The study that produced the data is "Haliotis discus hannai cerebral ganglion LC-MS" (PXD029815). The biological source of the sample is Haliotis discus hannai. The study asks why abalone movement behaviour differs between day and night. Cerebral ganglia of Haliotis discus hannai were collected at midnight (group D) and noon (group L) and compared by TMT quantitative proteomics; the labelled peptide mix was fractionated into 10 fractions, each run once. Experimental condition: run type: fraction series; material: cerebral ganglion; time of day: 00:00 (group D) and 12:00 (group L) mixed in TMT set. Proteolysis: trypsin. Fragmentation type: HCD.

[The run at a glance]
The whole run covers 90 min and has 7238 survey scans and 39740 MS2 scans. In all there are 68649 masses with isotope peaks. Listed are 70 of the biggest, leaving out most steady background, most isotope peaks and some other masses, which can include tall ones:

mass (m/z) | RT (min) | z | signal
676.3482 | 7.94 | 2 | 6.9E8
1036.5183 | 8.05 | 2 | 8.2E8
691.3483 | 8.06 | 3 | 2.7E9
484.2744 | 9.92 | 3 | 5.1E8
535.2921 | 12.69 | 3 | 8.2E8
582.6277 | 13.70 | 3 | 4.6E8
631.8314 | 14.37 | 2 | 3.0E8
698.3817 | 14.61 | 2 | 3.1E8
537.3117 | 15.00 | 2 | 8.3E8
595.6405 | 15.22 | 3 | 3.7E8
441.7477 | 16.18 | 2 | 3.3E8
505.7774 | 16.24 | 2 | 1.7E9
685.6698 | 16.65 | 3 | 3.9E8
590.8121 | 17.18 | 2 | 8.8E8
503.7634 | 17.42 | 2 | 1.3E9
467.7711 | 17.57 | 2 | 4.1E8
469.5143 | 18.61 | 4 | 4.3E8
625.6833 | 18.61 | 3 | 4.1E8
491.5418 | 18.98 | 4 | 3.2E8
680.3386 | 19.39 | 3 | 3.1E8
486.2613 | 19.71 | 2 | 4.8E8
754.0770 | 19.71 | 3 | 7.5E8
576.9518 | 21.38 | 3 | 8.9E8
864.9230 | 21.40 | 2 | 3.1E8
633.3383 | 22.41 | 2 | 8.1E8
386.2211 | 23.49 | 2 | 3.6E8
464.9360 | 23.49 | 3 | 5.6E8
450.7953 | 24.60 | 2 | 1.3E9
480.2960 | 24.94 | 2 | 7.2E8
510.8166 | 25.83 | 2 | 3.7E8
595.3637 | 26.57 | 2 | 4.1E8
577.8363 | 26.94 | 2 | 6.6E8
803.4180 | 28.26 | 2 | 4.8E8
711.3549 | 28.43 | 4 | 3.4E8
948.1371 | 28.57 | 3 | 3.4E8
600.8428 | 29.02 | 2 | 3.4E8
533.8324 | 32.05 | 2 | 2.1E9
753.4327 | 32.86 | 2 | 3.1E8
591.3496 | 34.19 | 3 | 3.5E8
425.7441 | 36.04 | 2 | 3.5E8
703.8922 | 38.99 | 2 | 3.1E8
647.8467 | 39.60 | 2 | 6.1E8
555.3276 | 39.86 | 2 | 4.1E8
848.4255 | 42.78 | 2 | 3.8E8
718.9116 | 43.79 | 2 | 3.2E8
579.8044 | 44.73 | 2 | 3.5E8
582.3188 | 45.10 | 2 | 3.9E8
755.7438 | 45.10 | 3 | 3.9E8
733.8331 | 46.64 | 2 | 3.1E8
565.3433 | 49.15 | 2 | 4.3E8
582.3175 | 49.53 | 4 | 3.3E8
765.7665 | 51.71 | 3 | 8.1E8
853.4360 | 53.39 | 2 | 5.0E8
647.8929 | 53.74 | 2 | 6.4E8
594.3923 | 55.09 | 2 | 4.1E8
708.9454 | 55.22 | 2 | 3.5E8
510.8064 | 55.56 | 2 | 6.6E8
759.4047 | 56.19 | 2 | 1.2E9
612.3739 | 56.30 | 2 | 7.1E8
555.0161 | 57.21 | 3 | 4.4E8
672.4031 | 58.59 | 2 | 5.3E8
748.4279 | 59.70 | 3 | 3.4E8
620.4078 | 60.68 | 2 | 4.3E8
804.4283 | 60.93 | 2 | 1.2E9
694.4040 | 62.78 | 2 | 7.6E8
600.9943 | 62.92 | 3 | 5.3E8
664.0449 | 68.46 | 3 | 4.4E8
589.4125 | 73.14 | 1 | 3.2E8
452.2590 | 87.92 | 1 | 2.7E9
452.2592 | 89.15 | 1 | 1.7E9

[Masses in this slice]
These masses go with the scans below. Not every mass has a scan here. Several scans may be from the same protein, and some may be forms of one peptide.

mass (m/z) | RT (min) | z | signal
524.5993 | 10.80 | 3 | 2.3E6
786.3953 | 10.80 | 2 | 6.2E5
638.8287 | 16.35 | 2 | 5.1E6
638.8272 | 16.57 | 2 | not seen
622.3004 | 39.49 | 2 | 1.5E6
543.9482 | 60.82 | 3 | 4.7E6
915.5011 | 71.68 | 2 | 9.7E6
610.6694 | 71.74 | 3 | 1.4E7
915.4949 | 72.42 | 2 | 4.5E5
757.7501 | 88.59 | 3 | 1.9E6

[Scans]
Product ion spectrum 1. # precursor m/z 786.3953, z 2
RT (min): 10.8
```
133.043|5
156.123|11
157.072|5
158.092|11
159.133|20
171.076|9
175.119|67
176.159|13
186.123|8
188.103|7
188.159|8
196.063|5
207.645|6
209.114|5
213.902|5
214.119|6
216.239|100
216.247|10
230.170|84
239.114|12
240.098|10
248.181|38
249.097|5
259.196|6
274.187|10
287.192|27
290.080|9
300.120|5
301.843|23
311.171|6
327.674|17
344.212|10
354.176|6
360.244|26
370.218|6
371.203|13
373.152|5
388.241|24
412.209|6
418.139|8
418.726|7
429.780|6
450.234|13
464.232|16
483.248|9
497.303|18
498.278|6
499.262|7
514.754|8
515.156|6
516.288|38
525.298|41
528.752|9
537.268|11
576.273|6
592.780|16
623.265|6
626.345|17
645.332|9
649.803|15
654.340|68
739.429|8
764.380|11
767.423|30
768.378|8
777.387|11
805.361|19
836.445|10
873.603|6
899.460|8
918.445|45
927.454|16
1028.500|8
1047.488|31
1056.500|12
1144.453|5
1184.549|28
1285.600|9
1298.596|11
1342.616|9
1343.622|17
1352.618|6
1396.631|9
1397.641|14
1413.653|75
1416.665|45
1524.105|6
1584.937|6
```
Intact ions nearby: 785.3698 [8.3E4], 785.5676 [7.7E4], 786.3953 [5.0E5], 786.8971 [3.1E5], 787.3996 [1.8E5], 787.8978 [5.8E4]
Identified fragments: 230.170 [whole tag] | 654.340 [b4+] | 175.119 [y1+] | 918.445 [y7+] | 525.298 [b3+] | 516.288 [y4+] | 1047.488 [y8+] | 767.423 [b5+] | 1184.549 [b8+] | 287.192 [b1+] | 360.244 [a2+] | 388.241 [b2+] | 805.361 [y6+] | 497.303 [a3+] | 626.345 [a4+] | 464.232 [b6++] | 592.780 [b8++] | 927.454 [b6+] | 649.803 [b9++] | 371.203 [y3-NH3+] | 239.114 [internal TH] | 1056.500 [b7+] | 158.092 [y1-NH3+] | 777.387 [prec-H2O++] | 1298.596 [b9+] | 274.187 [y2+] | 528.752 [b7++] | 645.332 [y5+] | 290.080 [internal C[Carbamidomethyl]E] | 1285.600 [y10+] | 899.460 [a6+] | 418.139 [internal C[Carbamidomethyl]EQ] | 186.123 [internal NV-CO] | 739.429 [a5+] | 1028.500 [a7+] | 499.262 [y4-NH3+] | 498.278 [y4-H2O+] | 214.119 [internal NV] | 259.196 [a1+] | 370.218 [y3-H2O+] | 133.043 [immonium C(cam)]
Top candidate: [TMT6plex]-GTHELC[Carbamidomethyl]EQNVR - 0.99
Protein: Hemocyanin type 1 (A0A7R6RYX0, Haliotis discus)

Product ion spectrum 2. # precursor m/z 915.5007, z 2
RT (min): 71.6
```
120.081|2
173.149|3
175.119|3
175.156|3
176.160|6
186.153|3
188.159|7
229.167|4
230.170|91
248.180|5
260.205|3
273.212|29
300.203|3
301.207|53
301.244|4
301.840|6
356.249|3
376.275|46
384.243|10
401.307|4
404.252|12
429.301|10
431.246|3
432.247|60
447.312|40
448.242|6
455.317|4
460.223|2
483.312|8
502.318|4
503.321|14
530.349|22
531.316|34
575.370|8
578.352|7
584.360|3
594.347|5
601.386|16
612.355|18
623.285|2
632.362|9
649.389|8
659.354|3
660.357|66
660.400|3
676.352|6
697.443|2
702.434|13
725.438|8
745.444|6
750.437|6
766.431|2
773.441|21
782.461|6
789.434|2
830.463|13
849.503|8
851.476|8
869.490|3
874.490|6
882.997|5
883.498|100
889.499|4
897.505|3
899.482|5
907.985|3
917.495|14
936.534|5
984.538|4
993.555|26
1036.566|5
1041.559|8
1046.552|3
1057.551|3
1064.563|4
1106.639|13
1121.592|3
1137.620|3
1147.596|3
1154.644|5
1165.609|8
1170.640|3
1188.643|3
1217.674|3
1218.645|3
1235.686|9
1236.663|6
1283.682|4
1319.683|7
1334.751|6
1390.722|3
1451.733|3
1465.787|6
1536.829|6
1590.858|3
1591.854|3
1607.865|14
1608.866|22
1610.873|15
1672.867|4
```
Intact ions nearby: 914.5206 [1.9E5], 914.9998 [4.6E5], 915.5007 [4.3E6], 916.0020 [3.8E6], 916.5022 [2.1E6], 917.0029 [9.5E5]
Identified fragments: 883.498 [prec-CH4SO++] | 230.170 [whole tag] | 660.357 [b4+] | 432.247 [b2+] | 301.207 [b1+] | 376.275 [y1+] | 447.312 [y2+] | 531.316 [b3+] | 273.212 [a1+] | 993.555 [y8-CH4SO+] | 530.349 [y3-CH4SO+] | 773.441 [b5+] | 601.386 [y4-CH4SO+] | 503.321 [a3+] | 917.495 [b7+] | 830.463 [b6+] | 702.434 [y5-CH4SO+] | 1106.639 [y9-CH4SO+] | 404.252 [a2+] | 429.301 [y2-H2O+] | 632.362 [a4+] | 1235.686 [y10-CH4SO+] | 849.503 [y6-CH4SO+] | 1165.609 [b9+] | 1319.683 [b11-CH4SO+] | 1465.787 [y12-CH4SO+] | 745.444 [a5+] | 1334.751 [y11-CH4SO+] | 899.482 [b7-H2O+] | 1036.566 [a8+] | 936.534 [y7-CH4SO+] | 594.347 [y3+] | 1064.563 [b8+] | 889.499 [a7+] | 1046.552 [b8-H2O+] | 1057.551 [y8+] | 1390.722 [b12-CH4SO+] | 1170.640 [y9+] | 1147.596 [b9-H2O+] | 1137.620 [a9+] | 1218.645 [b10-H2O+] | 766.431 [y5+] | 120.081 [immonium F]
Top candidate: [TMT6plex]-AMVELGSFTAM[Oxidation]AK[TMT6plex] - 0.99
Protein: Hemocyanin type 1 (A0A7R6RYX0, Haliotis discus)

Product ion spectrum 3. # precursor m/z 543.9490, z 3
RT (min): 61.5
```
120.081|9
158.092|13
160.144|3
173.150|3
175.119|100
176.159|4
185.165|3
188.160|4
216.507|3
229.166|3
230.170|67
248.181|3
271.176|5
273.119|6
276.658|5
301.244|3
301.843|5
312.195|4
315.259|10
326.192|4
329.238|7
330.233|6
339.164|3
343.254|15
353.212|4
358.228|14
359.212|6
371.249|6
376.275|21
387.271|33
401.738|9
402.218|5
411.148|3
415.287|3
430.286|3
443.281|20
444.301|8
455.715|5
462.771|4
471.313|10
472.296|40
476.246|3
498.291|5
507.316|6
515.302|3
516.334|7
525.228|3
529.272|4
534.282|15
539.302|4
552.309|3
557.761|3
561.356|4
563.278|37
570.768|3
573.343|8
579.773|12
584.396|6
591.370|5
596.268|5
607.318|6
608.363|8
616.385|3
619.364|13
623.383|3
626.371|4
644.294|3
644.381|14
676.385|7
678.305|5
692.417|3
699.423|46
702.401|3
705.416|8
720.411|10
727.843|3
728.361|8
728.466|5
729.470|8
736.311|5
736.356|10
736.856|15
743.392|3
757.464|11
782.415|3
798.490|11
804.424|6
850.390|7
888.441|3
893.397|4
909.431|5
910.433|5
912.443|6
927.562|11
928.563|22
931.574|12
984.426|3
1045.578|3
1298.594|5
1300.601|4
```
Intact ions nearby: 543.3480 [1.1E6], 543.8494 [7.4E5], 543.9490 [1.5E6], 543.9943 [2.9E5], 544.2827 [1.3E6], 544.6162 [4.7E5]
Identified fragments: 175.119 [y1+] | 230.170 [whole tag] | 472.296 [b2+] | 563.278 [y5+] | 343.254 [b1+] | 158.092 [y1-NH3+] | 619.364 [b3+] | 579.773 [y10++] | 315.259 [a1+] | 720.411 [b4+] | 120.081 [immonium F] | 444.301 [a2+] | 273.119 [y2-NH3+] | 455.715 [y8++] | 591.370 [a3+] | 893.397 [y8-NH3+] | 411.148 [internal D[Cation:Na]SSV] | 644.294 [y11++] | 702.401 [b4-H2O+] | 476.246 [y4+] | 570.768 [y10-H2O++] | 692.417 [a4+]
Top candidate: [TMT6plex]-IEFTPIDSSVDR with a sodium ion in place of a proton (+21.982 Da); the site is not settled - 0.90
Protein: Hemocyanin type 1 (A0A7R6RYX0, Haliotis discus)

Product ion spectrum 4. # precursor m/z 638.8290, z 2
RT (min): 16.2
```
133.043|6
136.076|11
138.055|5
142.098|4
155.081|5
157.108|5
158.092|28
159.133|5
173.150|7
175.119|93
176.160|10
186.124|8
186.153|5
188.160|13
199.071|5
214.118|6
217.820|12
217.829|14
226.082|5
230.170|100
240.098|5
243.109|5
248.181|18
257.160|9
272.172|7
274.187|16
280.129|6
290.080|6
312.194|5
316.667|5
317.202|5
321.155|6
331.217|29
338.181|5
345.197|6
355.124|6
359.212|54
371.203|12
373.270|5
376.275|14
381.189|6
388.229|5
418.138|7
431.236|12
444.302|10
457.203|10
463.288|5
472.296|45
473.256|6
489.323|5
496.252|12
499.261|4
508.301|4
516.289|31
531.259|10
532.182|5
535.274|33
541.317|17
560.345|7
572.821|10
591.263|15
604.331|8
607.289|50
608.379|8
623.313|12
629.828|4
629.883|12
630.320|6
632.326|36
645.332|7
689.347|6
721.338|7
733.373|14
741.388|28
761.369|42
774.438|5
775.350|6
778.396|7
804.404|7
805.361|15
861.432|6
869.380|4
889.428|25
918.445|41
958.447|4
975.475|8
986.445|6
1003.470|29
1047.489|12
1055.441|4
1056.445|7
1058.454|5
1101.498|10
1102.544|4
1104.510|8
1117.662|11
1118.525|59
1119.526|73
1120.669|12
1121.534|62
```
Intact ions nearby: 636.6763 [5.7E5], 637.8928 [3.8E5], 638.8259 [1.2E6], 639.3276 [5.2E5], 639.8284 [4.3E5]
Relative to scan 1, this peptide measures about 295.13 Da lighter. Recurring here: scan 1's y1+, y2+, y4+, y5+, y6+ and y7+. Shifted by that mass: scan 1's b4+ to 359.212 (b1+ here), b5+ to 472.296 (b2+ here), b6+ to 632.326 (b3+ here), b7+ to 761.369 (b4+ here), b8+ to 889.428 (b5+ here).
Identified fragments: 230.170 [whole tag] | 175.119 [y1+] | 359.212 [b1+] | 472.296 [b2+] | 761.369 [b4+] | 918.445 [y7+] | 632.326 [b3+] | 516.289 [y4+] | 331.217 [a1+] | 1003.470 [b6+] | 158.092 [y1-NH3+] | 889.428 [b5+] | 274.187 [y2+] | 805.361 [y6+] | 733.373 [a4+] | 371.203 [y3-NH3+] | 444.302 [a2+] | 257.160 [y2-NH3+] | 975.475 [a6+] | 604.331 [a3+] | 418.138 [internal C[Carbamidomethyl]EQ] | 645.332 [y5+] | 630.320 [prec-NH3++] | 861.432 [a5+] | 133.043 [immonium C(cam)] | 986.445 [b6-NH3+] | 388.229 [y3+] | 157.108 [y1-H2O+] | 532.182 [internal C[Carbamidomethyl]EQN] | 1102.544 [b7+] | 499.261 [y4-NH3+] | 629.828 [prec-H2O++]
Top candidate: [TMT6plex]-ELC[Carbamidomethyl]EQNVR - 0.99
Protein: Hemocyanin type 1 (A0A7R6RYX0, Haliotis discus)

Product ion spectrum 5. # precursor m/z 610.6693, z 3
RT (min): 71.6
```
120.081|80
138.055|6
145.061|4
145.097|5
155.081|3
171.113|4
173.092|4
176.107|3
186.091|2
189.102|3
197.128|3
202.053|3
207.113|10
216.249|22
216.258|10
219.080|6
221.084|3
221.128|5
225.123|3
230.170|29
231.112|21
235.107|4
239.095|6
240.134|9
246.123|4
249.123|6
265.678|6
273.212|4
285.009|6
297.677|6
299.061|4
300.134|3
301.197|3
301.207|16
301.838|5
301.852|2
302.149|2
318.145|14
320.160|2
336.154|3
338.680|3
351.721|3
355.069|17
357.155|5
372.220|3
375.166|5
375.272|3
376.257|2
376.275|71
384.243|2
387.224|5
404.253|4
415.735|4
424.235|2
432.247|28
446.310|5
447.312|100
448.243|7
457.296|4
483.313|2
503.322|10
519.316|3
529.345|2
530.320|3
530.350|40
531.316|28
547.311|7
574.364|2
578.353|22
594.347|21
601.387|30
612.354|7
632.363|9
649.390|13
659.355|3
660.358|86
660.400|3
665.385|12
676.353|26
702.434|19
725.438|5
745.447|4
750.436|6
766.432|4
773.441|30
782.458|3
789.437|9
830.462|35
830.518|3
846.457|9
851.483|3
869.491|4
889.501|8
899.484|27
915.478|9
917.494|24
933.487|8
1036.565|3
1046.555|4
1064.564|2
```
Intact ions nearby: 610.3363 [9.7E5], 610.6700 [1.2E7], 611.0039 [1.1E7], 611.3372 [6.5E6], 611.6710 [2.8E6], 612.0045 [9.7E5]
The same neutral mass as scan 2, in a different charge state and at about the same time. Recurring here: scan 2's b5+, b6+, b7+, b8+, y1+, y2+, y3+ and y5+.
Identified fragments: 447.312 [y2+] | 660.358 [b4+] | 120.081 [immonium F] | 376.275 [y1+] | 530.350 [y3-CH4SO+] | 830.462 [b6+] | 773.441 [b5+] | 601.387 [y4-CH4SO+] | 230.170 [whole tag] | 432.247 [b2+] | 531.316 [b3+] | 899.484 [b7-H2O+] | 917.494 [b7+] | 594.347 [y3+] | 231.112 [internal FT-H2O] | 702.434 [y5-CH4SO+] | 301.207 [b1+] | 318.145 [internal SFT-H2O] | 665.385 [y4+] | 207.113 [internal SF-CO] | 503.322 [a3+] | 632.363 [a4+] | 889.501 [a7+] | 249.123 [internal FT] | 265.678 [y3-CH4SO++] | 219.080 [internal AM[Oxidation]] | 297.677 [y3++] | 145.097 [internal TA-CO] | 221.128 [internal FT-CO] | 273.212 [a1+] | 1046.555 [b8-H2O+] | 404.253 [a2+] | 145.061 [internal GS] | 766.432 [y5+] | 173.092 [internal TA] | 745.447 [a5+] | 171.113 [internal LG] | 235.107 [internal SF] | 1036.565 [a8+] | 336.154 [internal SFT] | 155.081 [internal TA-H2O] | 320.160 [internal FTA] | 302.149 [internal FTA-H2O] | 1064.564 [b8+]
Top candidate: [TMT6plex]-AMVELGSFTAM[Oxidation]AK[TMT6plex] - 0.99
Protein: Hemocyanin type 1 (A0A7R6RYX0, Haliotis discus)

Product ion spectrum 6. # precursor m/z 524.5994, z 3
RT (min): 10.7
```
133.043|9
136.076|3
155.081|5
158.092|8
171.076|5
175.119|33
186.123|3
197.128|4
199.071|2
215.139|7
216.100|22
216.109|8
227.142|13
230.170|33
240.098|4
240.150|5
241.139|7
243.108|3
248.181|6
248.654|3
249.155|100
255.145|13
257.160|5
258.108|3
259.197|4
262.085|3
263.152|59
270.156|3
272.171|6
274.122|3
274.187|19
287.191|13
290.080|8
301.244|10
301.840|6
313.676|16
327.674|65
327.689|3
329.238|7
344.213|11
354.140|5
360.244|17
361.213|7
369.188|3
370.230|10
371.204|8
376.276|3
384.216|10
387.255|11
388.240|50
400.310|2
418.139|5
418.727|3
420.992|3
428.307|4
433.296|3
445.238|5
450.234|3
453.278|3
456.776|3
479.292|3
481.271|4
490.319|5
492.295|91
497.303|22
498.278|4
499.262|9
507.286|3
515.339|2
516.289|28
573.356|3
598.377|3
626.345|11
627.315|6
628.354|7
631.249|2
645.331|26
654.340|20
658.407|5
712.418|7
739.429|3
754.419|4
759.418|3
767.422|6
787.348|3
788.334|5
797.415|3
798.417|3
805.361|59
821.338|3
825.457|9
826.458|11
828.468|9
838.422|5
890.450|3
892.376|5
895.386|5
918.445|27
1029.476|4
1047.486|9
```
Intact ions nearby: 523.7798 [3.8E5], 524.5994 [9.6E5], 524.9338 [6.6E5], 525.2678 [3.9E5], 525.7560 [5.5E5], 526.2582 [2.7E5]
The same neutral mass as scan 1, in a different charge state and at about the same time. Shared peaks include that scan's b5+, y1+, y2+, y4+, y5+, y6+, y7+ and y8+.
Identified fragments: 327.674 [b4++] | 263.152 [b3++] | 805.361 [y6+] | 388.240 [b2+] | 175.119 [y1+] | 230.170 [whole tag] | 516.289 [y4+] | 918.445 [y7+] | 645.331 [y5+] | 497.303 [a3+] | 654.340 [b4+] | 274.187 [y2+] | 360.244 [a2+] | 287.191 [b1+] | 626.345 [a4+] | 384.216 [b5++] | 370.230 [b2-H2O+] | 133.043 [immonium C(cam)] | 1047.486 [y8+] | 499.262 [y4-NH3+] | 371.204 [y3-NH3+] | 290.080 [internal C[Carbamidomethyl]E] | 158.092 [y1-NH3+] | 627.315 [y5-H2O+] | 767.422 [b5+] | 788.334 [y6-NH3+] | 418.139 [internal C[Carbamidomethyl]EQ] | 257.160 [y2-NH3+] | 498.278 [y4-H2O+] | 240.098 [internal EQ-H2O] | 1029.476 [y8-H2O+] | 259.197 [a1+] | 274.122 [internal LC[Carbamidomethyl]] | 262.085 [internal C[Carbamidomethyl]E-CO] | 243.108 [internal QN] | 739.429 [a5+] | 258.108 [internal EQ] | 787.348 [y6-H2O+] | 507.286 [b3-H2O+]
Top candidate: [TMT6plex]-GTHELC[Carbamidomethyl]EQNVR - 0.99
Protein: Hemocyanin type 1 (A0A7R6RYX0, Haliotis discus)

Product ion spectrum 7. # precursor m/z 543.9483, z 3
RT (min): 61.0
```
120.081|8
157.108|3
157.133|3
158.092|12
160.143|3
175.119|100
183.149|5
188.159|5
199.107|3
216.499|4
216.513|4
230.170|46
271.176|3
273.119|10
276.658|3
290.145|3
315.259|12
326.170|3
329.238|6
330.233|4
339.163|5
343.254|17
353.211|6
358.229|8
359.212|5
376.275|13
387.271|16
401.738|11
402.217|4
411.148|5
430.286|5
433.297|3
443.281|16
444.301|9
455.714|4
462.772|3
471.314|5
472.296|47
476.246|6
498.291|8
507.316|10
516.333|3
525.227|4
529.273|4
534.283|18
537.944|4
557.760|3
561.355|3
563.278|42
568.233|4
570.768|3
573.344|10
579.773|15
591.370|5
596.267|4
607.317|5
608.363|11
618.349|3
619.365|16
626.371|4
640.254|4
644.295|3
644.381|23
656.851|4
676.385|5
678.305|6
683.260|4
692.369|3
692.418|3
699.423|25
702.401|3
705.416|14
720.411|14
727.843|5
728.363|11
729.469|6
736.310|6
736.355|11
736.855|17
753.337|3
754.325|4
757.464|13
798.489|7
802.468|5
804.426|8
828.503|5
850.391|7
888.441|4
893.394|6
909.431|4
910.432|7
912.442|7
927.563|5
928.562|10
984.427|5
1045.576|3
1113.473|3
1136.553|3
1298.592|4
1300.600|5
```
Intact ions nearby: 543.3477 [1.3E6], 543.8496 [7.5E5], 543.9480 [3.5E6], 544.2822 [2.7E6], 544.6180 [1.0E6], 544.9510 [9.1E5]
The same precursor as scan 3 and at about the same time. Recurring here: scan 3's b3+, b4+, y1+, y4+, y5+, y8++, y10++ and y11++.
Identified fragments: 175.119 [y1+] | 472.296 [b2+] | 230.170 [whole tag] | 563.278 [y5+] | 343.254 [b1+] | 619.365 [b3+] | 579.773 [y10++] | 720.411 [b4+] | 158.092 [y1-NH3+] | 315.259 [a1+] | 273.119 [y2-NH3+] | 444.301 [a2+] | 120.081 [immonium F] | 893.394 [y8-NH3+] | 476.246 [y4+] | 411.148 [internal D[Cation:Na]SSV] | 591.370 [a3+] | 537.944 [prec-H2O+++] | 683.260 [y6-NH3+] | 455.714 [y8++] | 290.145 [y2+] | 644.295 [y11++] | 702.401 [b4-H2O+] | 692.418 [a4+] | 157.108 [y1-H2O+] | 570.768 [y10-H2O++]
Top candidate: [TMT6plex]-IEFTPIDSSVDR with a sodium ion in place of a proton (+21.982 Da) (unlocalised) - 0.90
Protein: Hemocyanin type 1 (A0A7R6RYX0, Haliotis discus)

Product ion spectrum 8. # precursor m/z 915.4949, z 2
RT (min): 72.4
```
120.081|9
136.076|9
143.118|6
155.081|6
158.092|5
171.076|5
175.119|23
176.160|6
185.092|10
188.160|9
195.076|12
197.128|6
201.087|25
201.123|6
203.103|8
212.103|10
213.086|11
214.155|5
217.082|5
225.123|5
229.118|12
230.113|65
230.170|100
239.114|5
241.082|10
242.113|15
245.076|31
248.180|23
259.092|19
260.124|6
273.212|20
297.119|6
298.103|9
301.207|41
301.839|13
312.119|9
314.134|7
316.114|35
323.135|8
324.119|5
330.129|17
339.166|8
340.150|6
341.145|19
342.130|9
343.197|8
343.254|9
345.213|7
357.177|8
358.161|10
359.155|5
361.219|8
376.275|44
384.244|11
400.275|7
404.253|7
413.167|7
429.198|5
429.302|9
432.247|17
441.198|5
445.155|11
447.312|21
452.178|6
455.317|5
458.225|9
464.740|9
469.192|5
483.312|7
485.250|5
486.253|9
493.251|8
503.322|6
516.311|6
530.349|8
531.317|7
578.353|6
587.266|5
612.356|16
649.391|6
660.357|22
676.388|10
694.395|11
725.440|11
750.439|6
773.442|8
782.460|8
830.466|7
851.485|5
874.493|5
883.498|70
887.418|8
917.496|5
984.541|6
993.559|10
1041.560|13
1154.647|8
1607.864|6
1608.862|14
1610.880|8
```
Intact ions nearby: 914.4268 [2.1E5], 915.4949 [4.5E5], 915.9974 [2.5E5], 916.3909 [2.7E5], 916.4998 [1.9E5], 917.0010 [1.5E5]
Same neutral mass as scan 5, at another charge. Recurring here: that scan's b2+, b3+, b4+, b5+, b6+, b7+, y1+ and y2+.
Identified fragments: 230.170 [whole tag] | 883.498 [prec-CH4SO++] | 376.275 [y1+] | 301.207 [b1+] | 660.357 [b4+] | 447.312 [y2+] | 273.212 [a1+] | 432.247 [b2+] | 993.559 [y8-CH4SO+] | 429.302 [y2-H2O+] | 120.081 [immonium F] | 773.442 [b5+] | 530.349 [y3-CH4SO+] | 531.317 [b3+] | 404.253 [a2+] | 830.466 [b6+] | 503.322 [a3+] | 917.496 [b7+]
Top candidate: [TMT6plex]-AMVELGSFTAM[Oxidation]AK[TMT6plex] - 0.85 or anything else - 0.15
Protein: Hemocyanin type 1 (A0A7R6RYX0, Haliotis discus)

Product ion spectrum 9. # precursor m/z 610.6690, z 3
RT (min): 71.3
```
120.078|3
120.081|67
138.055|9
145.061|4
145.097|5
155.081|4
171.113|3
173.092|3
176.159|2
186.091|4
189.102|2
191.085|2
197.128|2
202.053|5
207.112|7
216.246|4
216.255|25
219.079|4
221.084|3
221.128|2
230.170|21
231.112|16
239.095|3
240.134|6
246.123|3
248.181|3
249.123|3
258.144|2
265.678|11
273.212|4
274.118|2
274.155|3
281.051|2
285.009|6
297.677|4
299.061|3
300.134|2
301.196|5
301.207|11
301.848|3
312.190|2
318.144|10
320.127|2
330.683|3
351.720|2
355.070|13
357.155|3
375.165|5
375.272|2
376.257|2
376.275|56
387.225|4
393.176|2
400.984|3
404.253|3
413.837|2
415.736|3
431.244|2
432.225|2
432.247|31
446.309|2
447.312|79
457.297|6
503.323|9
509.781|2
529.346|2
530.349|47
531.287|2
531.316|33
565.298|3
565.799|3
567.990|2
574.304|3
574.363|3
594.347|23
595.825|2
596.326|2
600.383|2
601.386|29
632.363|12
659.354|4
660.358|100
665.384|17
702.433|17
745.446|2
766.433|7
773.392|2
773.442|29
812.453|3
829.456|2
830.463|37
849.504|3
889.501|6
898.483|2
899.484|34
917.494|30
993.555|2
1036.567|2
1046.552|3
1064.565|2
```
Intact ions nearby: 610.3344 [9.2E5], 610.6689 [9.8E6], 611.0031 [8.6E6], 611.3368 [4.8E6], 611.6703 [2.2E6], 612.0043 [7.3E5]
Same precursor as scan 5 and at about the same time. The peaks in common include that scan's b7+, b8+, y1+, y2+, y3+, y3++, y4+ and y5+.
Identified fragments: 660.358 [b4+] | 447.312 [y2+] | 120.081 [immonium F] | 376.275 [y1+] | 530.349 [y3-CH4SO+] | 830.463 [b6+] | 899.484 [b7-H2O+] | 531.316 [b3+] | 432.247 [b2+] | 917.494 [b7+] | 601.386 [y4-CH4SO+] | 773.442 [b5+] | 594.347 [y3+] | 230.170 [whole tag] | 702.433 [y5-CH4SO+] | 665.384 [y4+] | 231.112 [internal FT-H2O] | 632.363 [a4+] | 265.678 [y3-CH4SO++] | 301.207 [b1+] | 503.323 [a3+] | 766.433 [y5+] | 240.134 [internal LGS-H2O] | 889.501 [a7+] | 145.097 [internal TA-CO] | 273.212 [a1+] | 297.677 [y3++] | 155.081 [internal TA-H2O] | 145.061 [internal GS] | 219.079 [internal AM[Oxidation]] | 173.092 [internal TA] | 1046.552 [b8-H2O+] | 249.123 [internal FT] | 404.253 [a2+] | 812.453 [b6-H2O+] | 849.504 [y6-CH4SO+] | 171.113 [internal LG] | 258.144 [internal LGS] | 745.446 [a5+] | 1036.567 [a8+] | 221.128 [internal FT-CO] | 993.555 [y8-CH4SO+] | 320.127 [internal TAM[Oxidation]] | 191.085 [internal AM[Oxidation]-CO] | 393.176 [internal GSFT] | 1064.565 [b8+]
Top candidate: [TMT6plex]-AMVELGSFTAM[Oxidation]AK[TMT6plex] - 0.99
Protein: Hemocyanin type 1 (A0A7R6RYX0, Haliotis discus)

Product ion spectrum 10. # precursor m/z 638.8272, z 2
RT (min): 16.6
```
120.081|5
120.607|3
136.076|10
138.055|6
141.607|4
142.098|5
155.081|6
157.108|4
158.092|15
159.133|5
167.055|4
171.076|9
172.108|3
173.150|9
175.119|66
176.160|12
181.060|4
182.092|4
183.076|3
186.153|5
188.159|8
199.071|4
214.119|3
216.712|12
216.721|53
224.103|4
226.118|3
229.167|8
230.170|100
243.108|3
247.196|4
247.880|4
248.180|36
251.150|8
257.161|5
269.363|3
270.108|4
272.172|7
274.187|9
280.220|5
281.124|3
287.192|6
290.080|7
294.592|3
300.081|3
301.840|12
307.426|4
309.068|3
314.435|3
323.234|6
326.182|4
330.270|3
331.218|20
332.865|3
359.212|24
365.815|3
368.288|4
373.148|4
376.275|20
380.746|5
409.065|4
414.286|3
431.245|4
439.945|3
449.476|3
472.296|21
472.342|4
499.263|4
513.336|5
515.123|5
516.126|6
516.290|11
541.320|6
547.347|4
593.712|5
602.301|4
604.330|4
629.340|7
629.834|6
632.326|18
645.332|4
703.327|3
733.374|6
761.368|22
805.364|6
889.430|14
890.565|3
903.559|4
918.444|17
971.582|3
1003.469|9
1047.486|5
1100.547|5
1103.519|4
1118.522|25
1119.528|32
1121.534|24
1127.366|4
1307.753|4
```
The same precursor as scan 4 and at about the same time. Shared peaks include that scan's b5+, b6+, y1+, y2+, y4+, y5+, y6+ and y7+.
Identified fragments: 230.170 [whole tag] | 175.119 [y1+] | 359.212 [b1+] | 761.368 [b4+] | 472.296 [b2+] | 331.218 [a1+] | 632.326 [b3+] | 918.444 [y7+] | 158.092 [y1-NH3+] | 889.430 [b5+] | 516.290 [y4+] | 274.187 [y2+] | 1003.469 [b6+] | 805.364 [y6+] | 733.374 [a4+] | 257.161 [y2-NH3+] | 499.263 [y4-NH3+] | 157.108 [y1-H2O+] | 604.330 [a3+] | 645.332 [y5+]
Top candidate: [TMT6plex]-ELC[Carbamidomethyl]EQNVR - 0.99
Protein: Hemocyanin type 1 (A0A7R6RYX0, Haliotis discus)

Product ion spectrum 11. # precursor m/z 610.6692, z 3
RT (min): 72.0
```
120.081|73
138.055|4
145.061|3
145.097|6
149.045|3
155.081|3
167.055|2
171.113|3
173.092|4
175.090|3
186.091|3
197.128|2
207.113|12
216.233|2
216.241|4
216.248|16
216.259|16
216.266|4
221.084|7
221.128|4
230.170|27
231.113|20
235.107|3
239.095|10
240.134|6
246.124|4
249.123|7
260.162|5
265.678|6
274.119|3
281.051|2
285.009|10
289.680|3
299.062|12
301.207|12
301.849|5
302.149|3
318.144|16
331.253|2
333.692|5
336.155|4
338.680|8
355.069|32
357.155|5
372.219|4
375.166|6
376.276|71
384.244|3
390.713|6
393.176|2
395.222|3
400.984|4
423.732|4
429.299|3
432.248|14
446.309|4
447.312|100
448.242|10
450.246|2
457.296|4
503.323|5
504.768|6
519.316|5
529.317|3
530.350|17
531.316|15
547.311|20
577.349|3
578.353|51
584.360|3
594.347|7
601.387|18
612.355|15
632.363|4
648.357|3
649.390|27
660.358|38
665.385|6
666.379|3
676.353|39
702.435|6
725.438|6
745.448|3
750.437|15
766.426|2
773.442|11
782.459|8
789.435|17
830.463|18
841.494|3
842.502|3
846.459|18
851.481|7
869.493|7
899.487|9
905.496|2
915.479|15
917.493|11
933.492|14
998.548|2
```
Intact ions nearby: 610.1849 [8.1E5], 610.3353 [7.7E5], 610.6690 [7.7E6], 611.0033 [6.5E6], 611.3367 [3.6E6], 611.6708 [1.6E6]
Same precursor as scan 5 and at about the same time. A modification may sit on another residue here, which would move the fragments between the two sites. Shared peaks include that scan's b1+, y1+ and y2+.
Identified fragments: 447.312 [y2+] | 120.081 [immonium F] | 376.276 [y1+] | 578.353 [y3+] | 676.353 [b4+] | 230.170 [whole tag] | 649.390 [y4+] | 547.311 [b3+] | 231.113 [internal FT-H2O] | 846.459 [b6+] | 789.435 [b5+] | 318.144 [internal SFT-H2O] | 915.479 [b7-H2O+] | 750.437 [y5+] | 612.355 [b4-CH4SO+] | 933.492 [b7+] | 301.207 [b1+] | 207.113 [internal SF-CO] | 448.242 [b2+] | 782.459 [b6-CH4SO+] | 869.493 [b7-CH4SO+] | 249.123 [internal FT] | 725.438 [b5-CH4SO+] | 375.166 [internal TAMA] | 145.097 [internal TA-CO] | 519.316 [a3+] | 632.363 [y4-NH3+] | 173.092 [internal TA] | 221.128 [internal FT-CO] | 336.155 [internal SFT] | 384.244 [b2-CH4SO+] | 145.061 [internal GS] | 155.081 [internal TA-H2O] | 235.107 [internal SF] | 289.680 [y3++] | 171.113 [internal LG] | 648.357 [a4+] | 429.299 [y2-H2O+] | 393.176 [internal GSFT] | 905.496 [a7+]
Top candidate: [TMT6plex]-AM[Oxidation]VELGSFTAMAK[TMT6plex] - 0.99
Protein: Hemocyanin type 1 (A0A7R6RYX0, Haliotis discus)

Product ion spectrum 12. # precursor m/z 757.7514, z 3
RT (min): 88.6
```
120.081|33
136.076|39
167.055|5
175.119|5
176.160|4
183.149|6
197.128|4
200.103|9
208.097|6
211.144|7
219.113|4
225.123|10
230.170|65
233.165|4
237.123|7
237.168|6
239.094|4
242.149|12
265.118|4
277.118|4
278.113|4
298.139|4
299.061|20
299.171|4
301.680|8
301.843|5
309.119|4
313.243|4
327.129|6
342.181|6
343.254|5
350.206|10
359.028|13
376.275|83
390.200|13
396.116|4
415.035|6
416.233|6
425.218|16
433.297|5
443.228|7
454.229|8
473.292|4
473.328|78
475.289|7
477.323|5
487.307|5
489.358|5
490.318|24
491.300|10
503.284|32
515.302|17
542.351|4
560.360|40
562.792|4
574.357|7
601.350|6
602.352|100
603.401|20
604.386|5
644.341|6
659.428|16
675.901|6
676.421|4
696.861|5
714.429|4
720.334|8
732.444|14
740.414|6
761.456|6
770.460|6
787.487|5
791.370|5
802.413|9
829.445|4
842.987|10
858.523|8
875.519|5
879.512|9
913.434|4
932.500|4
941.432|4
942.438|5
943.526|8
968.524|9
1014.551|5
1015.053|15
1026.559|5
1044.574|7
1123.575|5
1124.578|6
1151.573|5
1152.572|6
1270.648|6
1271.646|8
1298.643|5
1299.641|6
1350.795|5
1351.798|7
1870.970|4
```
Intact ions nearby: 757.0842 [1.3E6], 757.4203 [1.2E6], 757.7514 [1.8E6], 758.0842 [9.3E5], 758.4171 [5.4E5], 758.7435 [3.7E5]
Identified fragments: 602.352 [b3+] | 376.275 [y1+] | 230.170 [whole tag] | 136.076 [immonium Y] | 120.081 [immonium F] | 503.284 [b2+] | 490.318 [y2+] | 603.401 [y3+] | 732.444 [y4+] | 390.200 [b1+] | 879.512 [y5+] | 943.526 [b6+] | 720.334 [internal PPFTYN] | 475.289 [a2+] | 574.357 [a3+] | 443.228 [internal PPFT] | 1044.574 [b7+] | 342.181 [internal PPF] | 1026.559 [b7-H2O+] | 714.429 [y4-H2O+] | 473.292 [y2-NH3+]
Top candidate: [TMT6plex]-C[Carbamidomethyl]IVPPFTYNAFELNK[TMT6plex] - 0.90
Protein: Hemocyanin type 1 (A0A7R6RYX0, Haliotis discus)

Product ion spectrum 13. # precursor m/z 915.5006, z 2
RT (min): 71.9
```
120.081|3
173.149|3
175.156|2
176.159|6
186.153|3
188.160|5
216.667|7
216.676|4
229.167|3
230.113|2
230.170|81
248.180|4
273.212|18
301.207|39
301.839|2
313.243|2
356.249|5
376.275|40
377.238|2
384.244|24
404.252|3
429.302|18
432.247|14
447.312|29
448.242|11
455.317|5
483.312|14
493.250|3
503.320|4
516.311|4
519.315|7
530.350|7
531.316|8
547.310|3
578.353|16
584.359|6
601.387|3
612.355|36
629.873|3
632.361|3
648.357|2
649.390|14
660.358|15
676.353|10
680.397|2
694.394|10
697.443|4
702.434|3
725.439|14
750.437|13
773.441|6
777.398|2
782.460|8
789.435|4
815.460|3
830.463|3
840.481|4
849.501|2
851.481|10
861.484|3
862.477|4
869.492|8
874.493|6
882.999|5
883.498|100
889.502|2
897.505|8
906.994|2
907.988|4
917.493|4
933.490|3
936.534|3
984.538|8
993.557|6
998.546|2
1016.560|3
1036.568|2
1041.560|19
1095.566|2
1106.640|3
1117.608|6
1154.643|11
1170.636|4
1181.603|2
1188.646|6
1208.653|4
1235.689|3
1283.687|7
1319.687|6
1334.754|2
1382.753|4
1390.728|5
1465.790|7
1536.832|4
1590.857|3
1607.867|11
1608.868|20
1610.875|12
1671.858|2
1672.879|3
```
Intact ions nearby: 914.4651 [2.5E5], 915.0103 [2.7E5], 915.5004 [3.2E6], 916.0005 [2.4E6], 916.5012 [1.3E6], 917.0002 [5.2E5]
The same precursor as scan 2 and at about the same time. A modification may sit on another residue here, which would move the fragments between the two sites. The peaks in common include scan 2's b1+, y1+ and y2+.
Identified fragments: 883.498 [prec-CH4SO++] | 230.170 [whole tag] | 376.275 [y1+] | 301.207 [b1+] | 612.355 [b4-CH4SO+] | 447.312 [y2+] | 384.244 [b2-CH4SO+] | 1041.560 [y8+] | 273.212 [a1+] | 429.302 [y2-H2O+] | 578.353 [y3+] | 725.439 [b5-CH4SO+] | 649.390 [y4+] | 483.312 [b3-CH4SO+] | 750.437 [y5+] | 448.242 [b2+] | 1154.643 [y9+] | 676.353 [b4+] | 782.460 [b6-CH4SO+] | 869.492 [b7-CH4SO+] | 897.505 [y6+] | 984.538 [y7+] | 1283.687 [y10+] | 1465.790 [y12-CH4SO+] | 519.315 [a3+] | 1117.608 [b9-CH4SO+] | 1319.687 [b11-CH4SO+] | 1188.646 [b10-CH4SO+] | 1390.728 [b12-CH4SO+] | 1382.753 [y11+] | 789.435 [b5+] | 120.081 [immonium F] | 632.361 [y4-NH3+] | 1016.560 [b8-CH4SO+] | 547.310 [b3+] | 933.490 [b7+] | 648.357 [a4+] | 1181.603 [b9+]
Top candidate: [TMT6plex]-AM[Oxidation]VELGSFTAMAK[TMT6plex] - 0.99
Protein: Hemocyanin type 1 (A0A7R6RYX0, Haliotis discus)

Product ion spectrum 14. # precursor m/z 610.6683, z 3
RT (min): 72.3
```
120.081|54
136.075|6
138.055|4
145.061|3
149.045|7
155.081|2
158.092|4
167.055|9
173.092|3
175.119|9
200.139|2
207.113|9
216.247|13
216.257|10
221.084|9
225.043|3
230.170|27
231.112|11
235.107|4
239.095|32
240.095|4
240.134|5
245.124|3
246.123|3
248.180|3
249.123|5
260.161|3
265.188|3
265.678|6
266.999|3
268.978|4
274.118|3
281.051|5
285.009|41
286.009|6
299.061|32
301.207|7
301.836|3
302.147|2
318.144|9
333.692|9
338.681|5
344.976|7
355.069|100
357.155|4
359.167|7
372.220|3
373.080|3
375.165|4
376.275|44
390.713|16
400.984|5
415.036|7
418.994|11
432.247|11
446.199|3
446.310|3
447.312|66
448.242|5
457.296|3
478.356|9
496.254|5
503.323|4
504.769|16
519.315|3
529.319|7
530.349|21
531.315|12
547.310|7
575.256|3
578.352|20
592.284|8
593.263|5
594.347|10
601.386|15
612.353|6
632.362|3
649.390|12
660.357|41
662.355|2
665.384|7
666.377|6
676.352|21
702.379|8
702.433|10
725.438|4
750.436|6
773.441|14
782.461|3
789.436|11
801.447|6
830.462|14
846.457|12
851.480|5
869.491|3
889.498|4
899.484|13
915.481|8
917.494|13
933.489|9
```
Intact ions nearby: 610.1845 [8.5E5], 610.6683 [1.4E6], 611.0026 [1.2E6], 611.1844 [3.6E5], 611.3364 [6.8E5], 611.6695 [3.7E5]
The same precursor as scan 9. A modification may sit on another residue here, which would move the fragments between the two sites. Recurring here: that scan's b1+, y1+ and y2+.
Identified fragments: 447.312 [y2+] | 120.081 [immonium F] | 376.275 [y1+] | 230.170 [whole tag] | 676.352 [b4+] | 578.352 [y3+] | 649.390 [y4+] | 846.457 [b6+] | 789.436 [b5+] | 933.489 [b7+] | 915.481 [b7-H2O+] | 547.310 [b3+] | 301.207 [b1+] | 612.353 [b4-CH4SO+] | 750.436 [y5+] | 448.242 [b2+] | 725.438 [b5-CH4SO+] | 869.491 [b7-CH4SO+] | 632.362 [y4-NH3+] | 782.461 [b6-CH4SO+] | 519.315 [a3+]
Top candidate: [TMT6plex]-AM[Oxidation]VELGSFTAMAK[TMT6plex] - 0.90 or [TMT6plex]-AMVELGSFTAM[Oxidation]AK[TMT6plex] - 0.05
Protein: Hemocyanin type 1 (A0A7R6RYX0, Haliotis discus)

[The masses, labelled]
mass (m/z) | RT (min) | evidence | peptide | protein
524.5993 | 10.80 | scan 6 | [TMT6plex]-GTHELC[Carbamidomethyl]EQNVR | Hemocyanin type 1 (A0A7R6RYX0)
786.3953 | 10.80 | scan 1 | [TMT6plex]-GTHELC[Carbamidomethyl]EQNVR | Hemocyanin type 1 (A0A7R6RYX0)
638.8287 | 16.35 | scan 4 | [TMT6plex]-ELC[Carbamidomethyl]EQNVR | Hemocyanin type 1 (A0A7R6RYX0)
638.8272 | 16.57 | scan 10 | [TMT6plex]-ELC[Carbamidomethyl]EQNVR | Hemocyanin type 1 (A0A7R6RYX0)
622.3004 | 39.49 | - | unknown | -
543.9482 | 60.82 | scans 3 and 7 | [TMT6plex]-IEFTPIDSSVDR with a sodium ion in place of a proton (+21.982 Da) (unlocalised) | Hemocyanin type 1 (A0A7R6RYX0)
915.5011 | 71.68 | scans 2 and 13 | [TMT6plex]-AM[Oxidation]VELGSFTAMAK[TMT6plex] | Hemocyanin type 1 (A0A7R6RYX0)
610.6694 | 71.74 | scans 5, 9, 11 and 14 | [TMT6plex]-AMVELGSFTAM[Oxidation]AK[TMT6plex] | Hemocyanin type 1 (A0A7R6RYX0)
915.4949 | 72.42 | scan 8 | [TMT6plex]-AMVELGSFTAM[Oxidation]AK[TMT6plex] | Hemocyanin type 1 (A0A7R6RYX0)
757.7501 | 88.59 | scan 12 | [TMT6plex]-C[Carbamidomethyl]IVPPFTYNAFELNK[TMT6plex] | Hemocyanin type 1 (A0A7R6RYX0)

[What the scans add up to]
- Scans 1, 2, 3, 4, 5, 6, 7, 8, 9, 10, 11, 12, 13 and 14: 5 peptides of Hemocyanin type 1 (A0A7R6RYX0, Haliotis discus). These scans cover residues 3349-3388 and 3402-3412 of its 3420 residues.